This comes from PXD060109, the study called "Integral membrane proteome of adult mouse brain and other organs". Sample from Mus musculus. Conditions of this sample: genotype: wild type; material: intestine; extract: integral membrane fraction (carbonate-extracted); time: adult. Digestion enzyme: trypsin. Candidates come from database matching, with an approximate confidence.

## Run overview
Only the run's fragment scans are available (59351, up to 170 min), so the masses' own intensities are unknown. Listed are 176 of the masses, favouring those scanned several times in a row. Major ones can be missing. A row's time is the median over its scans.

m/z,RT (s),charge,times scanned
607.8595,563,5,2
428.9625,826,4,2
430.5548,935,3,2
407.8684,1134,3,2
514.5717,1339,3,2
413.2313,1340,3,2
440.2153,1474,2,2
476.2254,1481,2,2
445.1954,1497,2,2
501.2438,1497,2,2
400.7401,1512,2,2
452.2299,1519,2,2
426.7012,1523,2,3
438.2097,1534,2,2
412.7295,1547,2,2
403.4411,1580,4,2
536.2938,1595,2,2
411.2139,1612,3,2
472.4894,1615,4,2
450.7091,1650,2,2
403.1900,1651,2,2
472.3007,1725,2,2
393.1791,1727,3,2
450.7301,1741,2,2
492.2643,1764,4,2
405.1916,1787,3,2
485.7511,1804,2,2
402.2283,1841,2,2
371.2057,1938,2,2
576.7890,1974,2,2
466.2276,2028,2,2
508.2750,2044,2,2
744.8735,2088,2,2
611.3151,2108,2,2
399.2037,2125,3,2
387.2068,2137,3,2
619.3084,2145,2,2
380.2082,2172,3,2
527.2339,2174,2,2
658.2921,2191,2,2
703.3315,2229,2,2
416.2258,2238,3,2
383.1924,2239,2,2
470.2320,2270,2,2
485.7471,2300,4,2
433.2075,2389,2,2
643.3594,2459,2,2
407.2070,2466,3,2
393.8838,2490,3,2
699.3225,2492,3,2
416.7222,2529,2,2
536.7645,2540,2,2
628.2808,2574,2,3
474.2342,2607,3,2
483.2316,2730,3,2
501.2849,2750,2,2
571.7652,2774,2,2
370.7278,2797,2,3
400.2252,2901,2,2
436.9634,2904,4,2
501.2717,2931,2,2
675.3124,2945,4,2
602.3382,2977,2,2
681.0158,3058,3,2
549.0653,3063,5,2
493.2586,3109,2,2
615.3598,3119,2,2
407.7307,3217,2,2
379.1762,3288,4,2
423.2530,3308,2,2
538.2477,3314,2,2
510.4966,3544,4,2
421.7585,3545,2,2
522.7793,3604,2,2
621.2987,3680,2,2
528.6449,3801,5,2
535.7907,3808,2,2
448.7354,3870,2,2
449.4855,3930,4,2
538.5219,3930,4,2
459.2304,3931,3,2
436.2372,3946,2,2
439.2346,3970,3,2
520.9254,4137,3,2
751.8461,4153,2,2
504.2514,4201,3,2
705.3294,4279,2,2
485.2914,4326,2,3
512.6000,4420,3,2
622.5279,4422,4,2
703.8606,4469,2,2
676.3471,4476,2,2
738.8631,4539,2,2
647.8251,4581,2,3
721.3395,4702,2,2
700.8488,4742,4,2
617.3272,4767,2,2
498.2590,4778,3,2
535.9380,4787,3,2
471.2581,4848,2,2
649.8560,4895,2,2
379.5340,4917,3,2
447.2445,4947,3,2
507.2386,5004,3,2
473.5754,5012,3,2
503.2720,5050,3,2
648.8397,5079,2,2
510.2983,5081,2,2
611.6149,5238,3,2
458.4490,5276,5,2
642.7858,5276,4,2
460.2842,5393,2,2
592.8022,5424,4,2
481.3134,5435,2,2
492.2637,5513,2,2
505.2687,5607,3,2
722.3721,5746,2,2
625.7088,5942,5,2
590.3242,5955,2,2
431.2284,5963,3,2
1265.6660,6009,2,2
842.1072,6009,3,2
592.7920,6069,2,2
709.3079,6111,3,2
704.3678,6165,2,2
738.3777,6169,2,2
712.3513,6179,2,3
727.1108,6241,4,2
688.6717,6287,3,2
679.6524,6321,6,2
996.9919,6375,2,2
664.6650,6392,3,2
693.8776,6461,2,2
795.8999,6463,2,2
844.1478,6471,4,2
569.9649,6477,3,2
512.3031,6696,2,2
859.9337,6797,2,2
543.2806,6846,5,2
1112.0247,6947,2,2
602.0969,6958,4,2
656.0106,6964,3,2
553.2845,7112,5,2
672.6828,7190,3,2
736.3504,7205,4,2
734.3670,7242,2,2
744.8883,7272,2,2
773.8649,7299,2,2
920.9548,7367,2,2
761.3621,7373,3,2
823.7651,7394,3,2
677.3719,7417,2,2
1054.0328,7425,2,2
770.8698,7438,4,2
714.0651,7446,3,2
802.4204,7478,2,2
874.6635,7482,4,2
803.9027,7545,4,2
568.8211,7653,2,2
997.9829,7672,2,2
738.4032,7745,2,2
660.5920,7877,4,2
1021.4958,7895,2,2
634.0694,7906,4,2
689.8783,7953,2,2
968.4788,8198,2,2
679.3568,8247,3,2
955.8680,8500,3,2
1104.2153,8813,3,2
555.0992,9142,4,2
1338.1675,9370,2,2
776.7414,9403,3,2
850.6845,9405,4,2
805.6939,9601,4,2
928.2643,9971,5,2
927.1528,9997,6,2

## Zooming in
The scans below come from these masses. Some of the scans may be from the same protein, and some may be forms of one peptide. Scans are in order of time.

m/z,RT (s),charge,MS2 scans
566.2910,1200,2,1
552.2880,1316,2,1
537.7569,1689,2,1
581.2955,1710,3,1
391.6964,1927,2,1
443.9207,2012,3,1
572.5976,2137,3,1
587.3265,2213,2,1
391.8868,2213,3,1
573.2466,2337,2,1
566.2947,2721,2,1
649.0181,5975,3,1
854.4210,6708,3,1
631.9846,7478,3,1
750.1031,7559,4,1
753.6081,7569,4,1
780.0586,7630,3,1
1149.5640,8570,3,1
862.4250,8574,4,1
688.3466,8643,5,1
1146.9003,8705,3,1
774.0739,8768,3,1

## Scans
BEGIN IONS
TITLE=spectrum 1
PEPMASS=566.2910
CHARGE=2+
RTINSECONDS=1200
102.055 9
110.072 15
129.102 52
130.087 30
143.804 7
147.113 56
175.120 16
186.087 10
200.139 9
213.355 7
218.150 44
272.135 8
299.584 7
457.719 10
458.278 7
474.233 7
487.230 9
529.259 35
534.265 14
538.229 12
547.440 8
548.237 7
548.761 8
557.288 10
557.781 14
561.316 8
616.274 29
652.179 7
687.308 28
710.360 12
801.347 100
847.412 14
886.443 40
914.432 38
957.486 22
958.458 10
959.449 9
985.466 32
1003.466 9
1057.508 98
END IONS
What it could be:
* RDSQEANLAK, 0.99
Identified fragments:
102.055 imm E
129.102 y1-18
130.087 y1-17
147.113 y1
186.087 internal-AN
200.139 y2-18
218.150 y2
272.135 b2
457.719 b8^2+
487.230 b4
557.288 parent-18^2+
557.781 parent-17^2+
616.274 b5
687.308 b6
801.347 b7
886.443 a8
914.432 b8
958.458 y9-17
985.466 b9

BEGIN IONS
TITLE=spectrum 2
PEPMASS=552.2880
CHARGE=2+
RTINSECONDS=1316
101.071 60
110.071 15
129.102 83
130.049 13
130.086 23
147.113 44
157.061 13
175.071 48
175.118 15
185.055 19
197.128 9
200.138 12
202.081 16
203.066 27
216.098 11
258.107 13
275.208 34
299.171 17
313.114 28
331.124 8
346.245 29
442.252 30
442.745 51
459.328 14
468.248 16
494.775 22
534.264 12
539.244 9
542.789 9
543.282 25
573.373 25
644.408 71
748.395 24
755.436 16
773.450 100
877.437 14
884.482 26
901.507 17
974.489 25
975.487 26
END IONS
What it could be:
* DSQEANLAKK, 0.99
Identified fragments:
101.071 imm Q
129.102 y1-18
130.086 y1-17
147.113 y1
175.071 a2
185.055 b2-18
200.138 internal-AK
203.066 b2
216.098 internal-SQ
258.107 internal-QE
275.208 y2
299.171 internal-ANL
313.114 b3-18
331.124 b3
346.245 y3
442.252 y8-18^2+
442.745 y8-17^2+
459.328 y4
494.775 y9^2+
543.282 parent-18^2+
573.373 y5
644.408 y6
755.436 y7-18
773.450 y7
884.482 y8-17
901.507 y8

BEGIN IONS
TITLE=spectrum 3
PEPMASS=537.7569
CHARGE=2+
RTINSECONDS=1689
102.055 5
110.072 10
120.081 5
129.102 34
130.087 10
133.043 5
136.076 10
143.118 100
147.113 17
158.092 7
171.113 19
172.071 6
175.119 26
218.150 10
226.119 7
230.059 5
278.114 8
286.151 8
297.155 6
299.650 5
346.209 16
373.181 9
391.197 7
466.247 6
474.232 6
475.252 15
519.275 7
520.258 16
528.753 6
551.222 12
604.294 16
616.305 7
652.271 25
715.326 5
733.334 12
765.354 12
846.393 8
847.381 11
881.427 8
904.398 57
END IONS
What it could be:
* GIGNEEEGAAK, 0.99
Identified fragments:
102.055 imm E
129.102 y1-18
130.087 y1-17
143.118 a2
147.113 y1
171.113 b2
172.071 internal-GN
218.150 y2
346.209 y4
475.252 y5
528.753 parent-18^2+
604.294 y6
715.326 y7-18
733.334 y7
847.381 y8
904.398 y9

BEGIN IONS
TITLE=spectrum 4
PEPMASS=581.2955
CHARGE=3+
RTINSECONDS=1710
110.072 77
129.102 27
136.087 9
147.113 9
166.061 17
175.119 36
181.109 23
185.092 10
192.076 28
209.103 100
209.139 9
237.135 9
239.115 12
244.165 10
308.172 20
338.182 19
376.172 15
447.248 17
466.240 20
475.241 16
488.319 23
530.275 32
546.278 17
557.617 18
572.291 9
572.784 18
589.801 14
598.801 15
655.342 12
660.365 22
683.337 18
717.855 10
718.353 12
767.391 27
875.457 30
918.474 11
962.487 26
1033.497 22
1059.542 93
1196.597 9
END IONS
What it could be:
* AHVTHHPSSQGDVTLR, 0.99
Identified fragments:
110.072 imm H
175.119 y1
181.109 a2
185.092 internal-PS
209.103 b2
209.139 internal-HV-28
237.135 internal-HV
239.115 internal-TH
308.172 b3
338.182 internal-HVT
376.172 internal-THH
475.241 internal-HVTH
488.319 y4
530.275 y10^2+
546.278 b5
557.617 y15^3+
589.801 y11-18^2+
598.801 y11^2+
655.342 a6
660.365 y6
683.337 b6
717.855 y13^2+
718.353 y13^2+ 13C
767.391 y14^2+
875.457 y8
962.487 y9
1059.542 y10
1196.597 y11

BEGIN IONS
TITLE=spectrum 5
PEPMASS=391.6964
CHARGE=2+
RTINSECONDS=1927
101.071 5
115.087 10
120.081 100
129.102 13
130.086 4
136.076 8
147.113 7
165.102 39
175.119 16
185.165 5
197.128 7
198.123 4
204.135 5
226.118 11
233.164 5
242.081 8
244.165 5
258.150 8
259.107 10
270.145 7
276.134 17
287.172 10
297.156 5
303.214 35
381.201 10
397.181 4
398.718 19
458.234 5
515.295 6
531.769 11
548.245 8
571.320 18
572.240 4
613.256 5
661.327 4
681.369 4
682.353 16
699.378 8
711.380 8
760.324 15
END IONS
What it could be: no peptide assigned

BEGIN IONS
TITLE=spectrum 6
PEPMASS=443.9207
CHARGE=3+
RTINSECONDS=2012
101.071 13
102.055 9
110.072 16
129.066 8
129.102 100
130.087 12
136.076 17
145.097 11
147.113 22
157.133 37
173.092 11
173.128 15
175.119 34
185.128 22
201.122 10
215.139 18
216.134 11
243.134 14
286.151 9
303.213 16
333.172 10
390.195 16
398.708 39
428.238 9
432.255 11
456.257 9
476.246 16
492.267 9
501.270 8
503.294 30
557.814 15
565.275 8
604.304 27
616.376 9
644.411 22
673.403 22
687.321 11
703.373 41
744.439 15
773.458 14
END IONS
What it could be:
* SKLEQAGLAEKR, 0.99
Identified fragments:
101.071 imm Q
102.055 imm E
175.119 y1
216.134 b2
303.213 y2
428.238 y8-17^2+
432.255 y3
492.267 y9-18^2+
501.270 y9^2+
503.294 y4
557.814 y10^2+
616.376 y5
673.403 y6
744.439 y7

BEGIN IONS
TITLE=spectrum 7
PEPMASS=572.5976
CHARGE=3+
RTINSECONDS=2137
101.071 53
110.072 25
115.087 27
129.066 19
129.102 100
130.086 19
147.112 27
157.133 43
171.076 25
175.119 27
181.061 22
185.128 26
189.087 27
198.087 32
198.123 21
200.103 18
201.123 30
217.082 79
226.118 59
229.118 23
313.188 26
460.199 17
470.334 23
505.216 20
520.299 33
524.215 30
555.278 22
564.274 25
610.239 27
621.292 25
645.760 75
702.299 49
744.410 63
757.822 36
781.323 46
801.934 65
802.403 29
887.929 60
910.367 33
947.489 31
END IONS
What it could be:
* LAQIAGDHEC(+57.02)GSSSQR, 0.99
Identified fragments:
101.071 imm Q
110.072 imm H
157.133 a2
175.119 y1
185.128 b2
313.188 b3
524.215 y9^2+
564.274 y5
610.239 y11^2+
621.292 y6
645.760 y12^2+
702.299 y13^2+
757.822 y14-17^2+
781.323 y7
910.367 y8

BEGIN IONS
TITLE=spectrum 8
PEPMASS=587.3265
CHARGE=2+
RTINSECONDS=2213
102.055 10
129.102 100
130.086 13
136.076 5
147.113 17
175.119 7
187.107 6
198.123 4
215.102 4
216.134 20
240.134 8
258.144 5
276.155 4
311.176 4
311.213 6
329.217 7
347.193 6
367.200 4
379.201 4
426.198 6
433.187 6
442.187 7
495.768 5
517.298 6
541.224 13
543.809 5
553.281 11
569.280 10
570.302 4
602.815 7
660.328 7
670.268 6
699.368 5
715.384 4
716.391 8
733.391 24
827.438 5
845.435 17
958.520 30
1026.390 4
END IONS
Compared with scan 6, the neutral mass is about 156.10 Da lighter. The peaks in common include scan 6's b2. Moved by the same mass: scan 6's y2 to 147.113 (y1 here), y3 to 276.155 (y2 here), y4 to 347.193 (y3 here), y6 to 517.298 (y5 here).
What it could be:
* SKLEQAGLAEK, 0.99
Identified fragments:
102.055 imm E
129.102 y1-18
130.086 y1-17
147.113 y1
198.123 b2-18
216.134 b2
258.144 y2-18
276.155 y2
329.217 b3
347.193 y3
517.298 y5
543.809 y10^2+
699.368 y7-17
716.391 y7
845.435 y8
958.520 y9

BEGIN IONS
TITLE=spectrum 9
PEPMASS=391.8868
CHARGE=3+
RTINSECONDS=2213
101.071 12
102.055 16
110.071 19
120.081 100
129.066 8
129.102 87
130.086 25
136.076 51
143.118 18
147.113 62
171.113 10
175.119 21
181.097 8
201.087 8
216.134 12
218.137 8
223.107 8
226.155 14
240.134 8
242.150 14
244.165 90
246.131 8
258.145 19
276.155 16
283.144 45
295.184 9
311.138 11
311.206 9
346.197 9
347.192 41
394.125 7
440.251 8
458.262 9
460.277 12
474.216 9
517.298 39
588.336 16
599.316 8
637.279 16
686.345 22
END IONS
Same neutral mass as scan 8, at another charge and at about the same time. Recurring here: scan 8's b2, y1, y2, y3 and y5.
What it could be:
* SKLEQAGLAEK, 0.99
Identified fragments:
101.071 imm Q
102.055 imm E
129.102 y1-18
130.086 y1-17
147.113 y1
216.134 b2
242.150 internal-AGL
258.145 y2-18
276.155 y2
311.206 b3-18
347.192 y3
440.251 b4-18
458.262 b4
460.277 y4
517.298 y5
588.336 y6

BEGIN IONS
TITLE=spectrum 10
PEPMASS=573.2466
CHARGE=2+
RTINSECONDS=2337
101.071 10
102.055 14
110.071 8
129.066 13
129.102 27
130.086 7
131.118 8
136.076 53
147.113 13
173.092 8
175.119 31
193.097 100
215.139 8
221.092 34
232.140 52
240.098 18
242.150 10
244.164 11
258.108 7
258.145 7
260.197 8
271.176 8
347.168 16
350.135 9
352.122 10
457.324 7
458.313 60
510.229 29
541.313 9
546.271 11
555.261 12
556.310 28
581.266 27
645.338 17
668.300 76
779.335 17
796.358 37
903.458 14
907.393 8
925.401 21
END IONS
What it could be:
* GYEQSAYDGR, 0.99
Identified fragments:
101.071 imm Q
102.055 imm E
136.076 imm Y
175.119 y1
193.097 a2
221.092 b2
232.140 y2
240.098 internal-EQ-18
258.108 internal-EQ
347.168 y3
350.135 b3
510.229 y4
581.266 y5
668.300 y6
779.335 y7-17
796.358 y7
907.393 y8-18
925.401 y8

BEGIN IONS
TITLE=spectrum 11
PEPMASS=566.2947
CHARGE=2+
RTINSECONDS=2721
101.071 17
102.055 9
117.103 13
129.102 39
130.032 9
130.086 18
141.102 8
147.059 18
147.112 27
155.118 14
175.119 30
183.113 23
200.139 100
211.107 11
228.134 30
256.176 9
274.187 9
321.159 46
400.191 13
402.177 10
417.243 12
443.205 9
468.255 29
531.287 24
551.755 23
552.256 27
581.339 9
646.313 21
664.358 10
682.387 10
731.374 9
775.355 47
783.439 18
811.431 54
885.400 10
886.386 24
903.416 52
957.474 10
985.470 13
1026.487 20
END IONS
What it could be:
* RVPDITEC(+71.04)K, 0.90
Identified fragments:
102.055 imm E
129.102 y1-18
130.086 y1-17
147.112 y1
256.176 b2
321.159 y2
468.255 b4
581.339 b5
682.387 b6
783.439 a7
811.431 b7
957.474 y8-18
985.470 b8

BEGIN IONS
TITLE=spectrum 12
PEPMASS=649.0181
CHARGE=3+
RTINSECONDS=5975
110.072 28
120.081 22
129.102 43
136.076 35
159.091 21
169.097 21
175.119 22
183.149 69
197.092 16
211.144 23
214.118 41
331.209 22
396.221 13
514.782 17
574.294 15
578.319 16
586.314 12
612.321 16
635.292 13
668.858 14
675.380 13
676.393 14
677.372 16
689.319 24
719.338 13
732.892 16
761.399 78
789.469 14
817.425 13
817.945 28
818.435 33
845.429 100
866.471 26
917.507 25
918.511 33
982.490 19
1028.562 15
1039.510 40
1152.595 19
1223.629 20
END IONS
What it could be:
* VNPLGGAIALGHPLGC(+71.04)TGAR, 0.70
* something unlisted, 0.30
Identified fragments:
110.072 imm H
175.119 y1
183.149 internal-PL-28
197.092 b2-17
211.144 internal-PL
214.118 b2
612.321 y12^2+
635.292 y6
668.858 y13^2+
675.380 b15-18^2+
732.892 y15^2+
761.399 y16^2+
817.945 y17^2+
845.429 y8
866.471 y18^2+
982.490 y9
1039.510 y10
1152.595 y11
1223.629 y12

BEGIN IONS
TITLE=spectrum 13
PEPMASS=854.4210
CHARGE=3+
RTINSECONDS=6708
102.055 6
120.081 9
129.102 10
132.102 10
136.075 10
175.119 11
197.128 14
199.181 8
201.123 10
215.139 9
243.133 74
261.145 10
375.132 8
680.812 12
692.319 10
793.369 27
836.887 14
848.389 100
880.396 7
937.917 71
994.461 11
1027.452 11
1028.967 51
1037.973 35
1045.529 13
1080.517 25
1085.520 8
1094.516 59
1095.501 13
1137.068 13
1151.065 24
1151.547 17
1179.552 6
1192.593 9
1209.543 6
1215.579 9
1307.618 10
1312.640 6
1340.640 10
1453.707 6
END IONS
What it could be:
* VRDYAQDPGRDSPQSSDISLLEL, 0.99
Identified fragments:
102.055 imm E
120.081 b2-17^2+
132.102 y1
136.075 imm Y
201.123 internal-IS
243.133 y2-18
261.145 y2
680.812 b12^2+
793.369 b14^2+
836.887 b15^2+
848.389 b7
880.396 b16^2+
937.917 b17^2+
994.461 b18^2+
1028.967 b19-18^2+
1037.973 b19^2+
1085.520 b20-18^2+
1094.516 b20^2+
1151.065 b21^2+
1215.579 b22^2+

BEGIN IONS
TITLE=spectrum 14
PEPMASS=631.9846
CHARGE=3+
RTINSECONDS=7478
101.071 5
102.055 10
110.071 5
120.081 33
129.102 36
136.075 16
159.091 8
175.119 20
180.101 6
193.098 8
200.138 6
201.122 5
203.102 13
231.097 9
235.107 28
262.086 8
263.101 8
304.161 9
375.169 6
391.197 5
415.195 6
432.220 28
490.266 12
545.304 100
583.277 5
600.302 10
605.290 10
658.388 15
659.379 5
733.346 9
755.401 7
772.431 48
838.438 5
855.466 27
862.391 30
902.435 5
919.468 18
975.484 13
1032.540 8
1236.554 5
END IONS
What it could be:
* DFKVDQEIM(+15.99)NIIQER, 0.99
Identified fragments:
101.071 imm Q
102.055 imm E
120.081 imm F
175.119 y1
235.107 a2
262.086 internal-M(+15.99)N
263.101 b2
304.161 y2
375.169 internal-IM(+15.99)N
391.197 b3
415.195 y3-17
432.220 y3
490.266 b4
545.304 y4
605.290 b5
658.388 y5
733.346 b6
755.401 y6-17
772.431 y6
855.466 y7-64
862.391 b7
902.435 y7-17
919.468 y7
975.484 b8
1032.540 y8
1236.554 b10

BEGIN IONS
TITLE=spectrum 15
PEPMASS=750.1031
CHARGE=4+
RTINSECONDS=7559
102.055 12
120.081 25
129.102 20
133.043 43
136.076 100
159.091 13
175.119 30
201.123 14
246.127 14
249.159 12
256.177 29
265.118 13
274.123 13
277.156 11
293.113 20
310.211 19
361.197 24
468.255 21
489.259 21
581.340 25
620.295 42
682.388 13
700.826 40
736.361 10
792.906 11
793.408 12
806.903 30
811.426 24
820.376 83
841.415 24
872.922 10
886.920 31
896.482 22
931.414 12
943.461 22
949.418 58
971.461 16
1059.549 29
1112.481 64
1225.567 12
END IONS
Against scan 11, the neutral mass is about 1865.81 Da heavier. Recurring here: that scan's b2, b4, b5, b6 and b7.
What it could be:
* RVPDITEC(+57.02)KEGDVLC(+57.02)IYEAEMQWR, 0.99
Identified fragments:
102.055 imm E
120.081 b2-17^2+
133.043 imm C(cam)
136.076 imm Y
159.091 imm W
175.119 y1
246.127 internal-LC(+57.02)-28
249.159 internal-IY-28
256.177 b2
265.118 internal-YE-28
274.123 internal-LC(+57.02)
277.156 internal-IY
293.113 internal-YE
361.197 y2
468.255 b4
489.259 y3
581.340 b5
620.295 y4
682.388 b6
700.826 b12^2+
806.903 b14^2+
811.426 b7
820.376 y6
886.920 b15^2+
931.414 y7-18
943.461 b16^2+
949.418 y7
971.461 b8
1112.481 y8
1225.567 y9

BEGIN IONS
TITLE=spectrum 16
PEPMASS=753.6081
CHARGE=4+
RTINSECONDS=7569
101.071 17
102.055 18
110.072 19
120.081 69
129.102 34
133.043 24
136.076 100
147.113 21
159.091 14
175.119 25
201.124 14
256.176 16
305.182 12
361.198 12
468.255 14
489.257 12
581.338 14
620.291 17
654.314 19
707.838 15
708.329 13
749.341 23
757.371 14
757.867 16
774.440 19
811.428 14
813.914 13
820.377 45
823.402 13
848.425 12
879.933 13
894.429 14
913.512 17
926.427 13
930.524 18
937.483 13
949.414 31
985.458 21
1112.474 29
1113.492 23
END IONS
Compared with scan 15, this peptide measures about 14.02 Da heavier. Recurring here: scan 15's b7, y1, y2, y3, y4, y6, y7 and y8. Shifted by that mass, divided by the ion's charge: that scan's b12^2+ to 707.838, b14^2+ to 813.914.
What it could be:
* RVPDITEC(+71.04)KEGDVLC(+57.02)IYEAEMQWR, 0.70
* something unlisted, 0.30
Identified fragments:
101.071 imm Q
102.055 imm E
120.081 b2-17^2+
133.043 imm C(cam)
136.076 imm Y
159.091 imm W
175.119 y1
256.176 b2
361.198 y2
468.255 b4
489.257 y3
581.338 b5
620.291 y4
707.838 b12^2+
749.341 y5
757.371 b13^2+
757.867 b13^2+ 13C
811.428 b7
813.914 b14^2+
820.377 y6
949.414 y7
985.458 b8
1112.474 y8

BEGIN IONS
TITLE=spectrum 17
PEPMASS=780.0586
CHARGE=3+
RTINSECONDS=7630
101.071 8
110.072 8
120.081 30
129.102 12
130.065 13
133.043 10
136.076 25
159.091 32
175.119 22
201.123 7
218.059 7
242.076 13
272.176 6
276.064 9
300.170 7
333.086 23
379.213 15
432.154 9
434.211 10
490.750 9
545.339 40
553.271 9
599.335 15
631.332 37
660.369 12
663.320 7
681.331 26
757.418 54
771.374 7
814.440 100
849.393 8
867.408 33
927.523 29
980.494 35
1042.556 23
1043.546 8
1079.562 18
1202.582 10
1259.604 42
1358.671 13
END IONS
What it could be:
* GGSHTLQWLVGC(+57.02)DLGPDGSLLR, 0.99
Identified fragments:
101.071 imm Q
110.072 imm H
133.043 imm C(cam)
159.091 imm W
175.119 y1
201.123 internal-SL
218.059 internal-GC(+57.02)
272.176 internal-WL-28
276.064 internal-C(+57.02)D
300.170 internal-WL
333.086 internal-GC(+57.02)D
379.213 y7^2+
432.154 internal-VGC(+57.02)D
434.211 b8^2+
490.750 b9^2+
545.339 y5
553.271 b6
660.369 y6
663.320 b7-18
681.331 b7
757.418 y7
814.440 y8
849.393 b8-18
867.408 b8
927.523 y9
980.494 b9
1042.556 y10
1079.562 b10
1202.582 y11
1259.604 y12
1358.671 y13

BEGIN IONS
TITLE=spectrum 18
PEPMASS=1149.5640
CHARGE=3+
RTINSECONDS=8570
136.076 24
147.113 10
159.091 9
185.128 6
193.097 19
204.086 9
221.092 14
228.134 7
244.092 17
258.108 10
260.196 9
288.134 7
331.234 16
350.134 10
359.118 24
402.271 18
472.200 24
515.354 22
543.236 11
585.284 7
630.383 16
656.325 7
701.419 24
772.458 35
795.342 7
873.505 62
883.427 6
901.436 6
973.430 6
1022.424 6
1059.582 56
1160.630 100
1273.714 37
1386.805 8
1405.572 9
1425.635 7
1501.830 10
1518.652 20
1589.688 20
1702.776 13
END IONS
What it could be:
* GYEQSAYDGRDYLALNEDLITWTAADLAALK, 0.99
Identified fragments:
136.076 imm Y
147.113 y1
159.091 imm W
185.128 internal-LA
193.097 a2
221.092 b2
228.134 internal-LN
244.092 internal-NE
258.108 internal-EQ
260.196 y2
288.134 internal-TW
331.234 y3
350.134 b3
359.118 internal-NED
402.271 y4
472.200 internal-LNED
515.354 y5
630.383 y6
701.419 y7
772.458 y8
795.342 b14^2+
873.505 y9
973.430 b17^2+
1022.424 b18-17^2+
1059.582 y10
1160.630 y11
1273.714 y12
1386.805 y13
1405.572 b12
1501.830 y14
1518.652 b13
1589.688 b14
1702.776 b15

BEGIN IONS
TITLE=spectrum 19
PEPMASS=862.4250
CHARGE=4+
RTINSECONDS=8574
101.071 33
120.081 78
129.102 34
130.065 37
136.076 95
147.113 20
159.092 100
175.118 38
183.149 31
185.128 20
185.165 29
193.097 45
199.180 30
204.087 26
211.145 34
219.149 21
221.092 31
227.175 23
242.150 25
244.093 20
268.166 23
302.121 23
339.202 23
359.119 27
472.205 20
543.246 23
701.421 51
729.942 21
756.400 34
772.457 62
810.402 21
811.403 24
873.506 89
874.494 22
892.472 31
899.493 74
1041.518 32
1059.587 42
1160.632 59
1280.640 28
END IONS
Same neutral mass as scan 18, at another charge and at about the same time. The peaks in common include scan 18's b2, y1, y7, y8, y9, y10 and y11.
What it could be:
* GYEQSAYDGRDYLALNEDLITWTAADLAALK, 0.60
* something unlisted, 0.40
Identified fragments:
101.071 imm Q
129.102 y1-18
136.076 imm Y
147.113 y1
159.092 imm W
193.097 a2
221.092 b2
359.119 internal-NED
472.205 internal-LNED
701.421 y7
772.457 y8
873.506 y9
1059.587 y10
1160.632 y11

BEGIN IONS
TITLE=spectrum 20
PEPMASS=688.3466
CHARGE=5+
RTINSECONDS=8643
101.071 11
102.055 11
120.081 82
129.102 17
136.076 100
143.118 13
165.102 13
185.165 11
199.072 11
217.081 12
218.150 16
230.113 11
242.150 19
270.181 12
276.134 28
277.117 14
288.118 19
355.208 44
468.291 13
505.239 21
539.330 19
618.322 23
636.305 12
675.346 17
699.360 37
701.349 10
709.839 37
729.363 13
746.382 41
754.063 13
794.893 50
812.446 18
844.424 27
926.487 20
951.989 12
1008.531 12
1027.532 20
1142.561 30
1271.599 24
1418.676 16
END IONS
What it could be:
* FQSAAIGALQEASEAYLVGLFEDTNLC(+57.02)AIHAK, 0.99
Identified fragments:
101.071 imm Q
102.055 imm E
120.081 imm F
129.102 y1-18
136.076 imm Y
199.072 internal-SE-18
217.081 internal-SE
218.150 y2
230.113 internal-SAA
242.150 internal-LQ
270.181 internal-LVG
276.134 b2
277.117 internal-FE
288.118 internal-EAS
355.208 y3
468.291 y4
505.239 b5
539.330 y5
618.322 b6
636.305 y11^2+
675.346 b7
699.360 y6
709.839 y12^2+
729.363 b8-17
746.382 b8
794.893 y14^2+
812.446 y7
844.424 y15^2+
926.487 y8
1027.532 y9
1142.561 y10
1271.599 y11
1418.676 y12

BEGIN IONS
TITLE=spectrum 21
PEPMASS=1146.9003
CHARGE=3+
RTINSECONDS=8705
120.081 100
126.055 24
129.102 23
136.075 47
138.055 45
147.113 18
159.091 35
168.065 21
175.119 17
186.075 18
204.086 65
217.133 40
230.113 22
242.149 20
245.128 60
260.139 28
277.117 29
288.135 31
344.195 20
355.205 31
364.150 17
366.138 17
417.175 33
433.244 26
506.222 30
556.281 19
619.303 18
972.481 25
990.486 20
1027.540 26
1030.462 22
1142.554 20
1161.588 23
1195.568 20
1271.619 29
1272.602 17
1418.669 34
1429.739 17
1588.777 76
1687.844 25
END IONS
Relative to scan 20, the neutral mass is about 0.98 Da heavier. The peaks in common include scan 20's y3, y9, y10, y11 and y12. Moved by the same mass: that scan's b2 to 277.117, b5 to 506.222, b6 to 619.303.
What it could be:
* FQ(+0.98)SAAIGALQEASEAYLVGLFEDTNLC(+57.02)AIHAK, 0.90
Identified fragments:
120.081 imm F
129.102 y1-18
136.075 imm Y
147.113 y1
230.113 internal-SAA
242.149 internal-LQ
277.117 b2
355.205 y3
364.150 b3
417.175 b4-18
433.244 internal-YLVG
506.222 b5
619.303 b6
1027.540 y9
1142.554 y10
1161.588 y21^2+
1271.619 y11
1418.669 y12
1588.777 y14
1687.844 y15

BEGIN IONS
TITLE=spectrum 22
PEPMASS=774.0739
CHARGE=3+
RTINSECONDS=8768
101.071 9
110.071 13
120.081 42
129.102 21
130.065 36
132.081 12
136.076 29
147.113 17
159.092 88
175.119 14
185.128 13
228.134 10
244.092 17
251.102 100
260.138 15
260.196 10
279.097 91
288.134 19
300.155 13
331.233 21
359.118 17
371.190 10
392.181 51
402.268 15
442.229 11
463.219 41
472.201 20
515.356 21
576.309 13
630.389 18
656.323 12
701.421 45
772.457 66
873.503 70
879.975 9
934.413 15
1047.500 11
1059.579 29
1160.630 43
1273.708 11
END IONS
Compared with scan 18, this peptide measures about 1126.47 Da lighter. Shared peaks include that scan's y5, y6, y7, y8, y9, y10, y11 and y12. Shifted by that mass: that scan's b12 to 279.097 (b2 here), b13 to 392.181 (b3 here), b14 to 463.219 (b4 here), b15 to 576.309 (b5 here).
What it could be:
* DYLALNEDLITWTAADLAALK, 0.99
Identified fragments:
129.102 y1-18
136.076 imm Y
147.113 y1
159.092 imm W
185.128 internal-LA
228.134 internal-LN
244.092 internal-NE
251.102 a2
260.138 internal-TW-28
260.196 y2
279.097 b2
288.134 internal-TW
300.155 internal-ADL
331.233 y3
359.118 internal-NED
371.190 internal-AADL
392.181 b3
402.268 y4
463.219 b4
472.201 internal-LNED
515.356 y5
576.309 b5
630.389 y6
701.421 y7
772.457 y8
873.503 y9
934.413 b8
1047.500 b9
1059.579 y10
1160.630 y11
1273.708 y12

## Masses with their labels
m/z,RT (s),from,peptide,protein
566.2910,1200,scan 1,RDSQEANLAK,Ebpl
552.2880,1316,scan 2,DSQEANLAKK,Ebpl
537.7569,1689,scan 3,GIGNEEEGAAK,Iigp1
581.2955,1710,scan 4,AHVTHHPSSQGDVTLR,H2-Q2
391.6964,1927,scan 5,unknown,-
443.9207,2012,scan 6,SKLEQAGLAEKR,H2-Q2
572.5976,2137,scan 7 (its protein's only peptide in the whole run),LAQIAGDHEC(+57.02)GSSSQR,Lemd3 (rests on one peptide)
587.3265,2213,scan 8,SKLEQAGLAEK,H2-Q2
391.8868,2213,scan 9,SKLEQAGLAEK,H2-Q2
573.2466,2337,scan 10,GYEQSAYDGR,H2-Q2
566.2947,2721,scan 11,RVPDITEC(+71.04)K,Ndufb10
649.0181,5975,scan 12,VNPLGGAIALGHPLGC(+71.04)TGAR (uncertain),"Acaa1a (or a close relative), if the peptide is right"
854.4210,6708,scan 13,VRDYAQDPGRDSPQSSDISLLEL,H2-Q2
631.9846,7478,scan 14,DFKVDQEIM(+15.99)NIIQER,Ndufb10
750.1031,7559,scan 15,RVPDITEC(+57.02)KEGDVLC(+57.02)IYEAEMQWR,Ndufb10
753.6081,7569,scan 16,RVPDITEC(+71.04)KEGDVLC(+57.02)IYEAEMQWR (uncertain),"Ndufb10, if the peptide is right"
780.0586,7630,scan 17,GGSHTLQWLVGC(+57.02)DLGPDGSLLR,H2-Q2
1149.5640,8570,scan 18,GYEQSAYDGRDYLALNEDLITWTAADLAALK,H2-Q2
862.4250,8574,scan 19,GYEQSAYDGRDYLALNEDLITWTAADLAALK (uncertain),"H2-Q2, if the peptide is right"
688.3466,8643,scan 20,FQSAAIGALQEASEAYLVGLFEDTNLC(+57.02)AIHAK,H3-3a (or a close relative)
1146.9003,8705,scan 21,FQ(+0.98)SAAIGALQEASEAYLVGLFEDTNLC(+57.02)AIHAK,H3-3a (or a close relative)
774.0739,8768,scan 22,DYLALNEDLITWTAADLAALK,H2-Q2

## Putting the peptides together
- Scans 1 and 2: 2 peptides of Emopamil-binding protein-like (Ebpl, Q9D0P0). These scans cover residues 194-204 of its 206 residues.
- Scans 4, 6, 8, 9, 10, 13, 17, 18 and 22: 8 peptides of Histocompatibility 2, Q region locus 2 (H2-Q2, Q4KN81). These scans cover residues 111-163, 166-177, 208-223 and 338-360 of its 360 residues. Scan 19 may belong here too.
- Scans 11, 14 and 15: 3 peptides of NADH dehydrogenase [ubiquinone] 1 beta subcomplex subunit 10 (Ndufb10, Q9DCS9). These scans cover residues 70-93 and 95-109 of its 176 residues. Scan 16 may belong here too.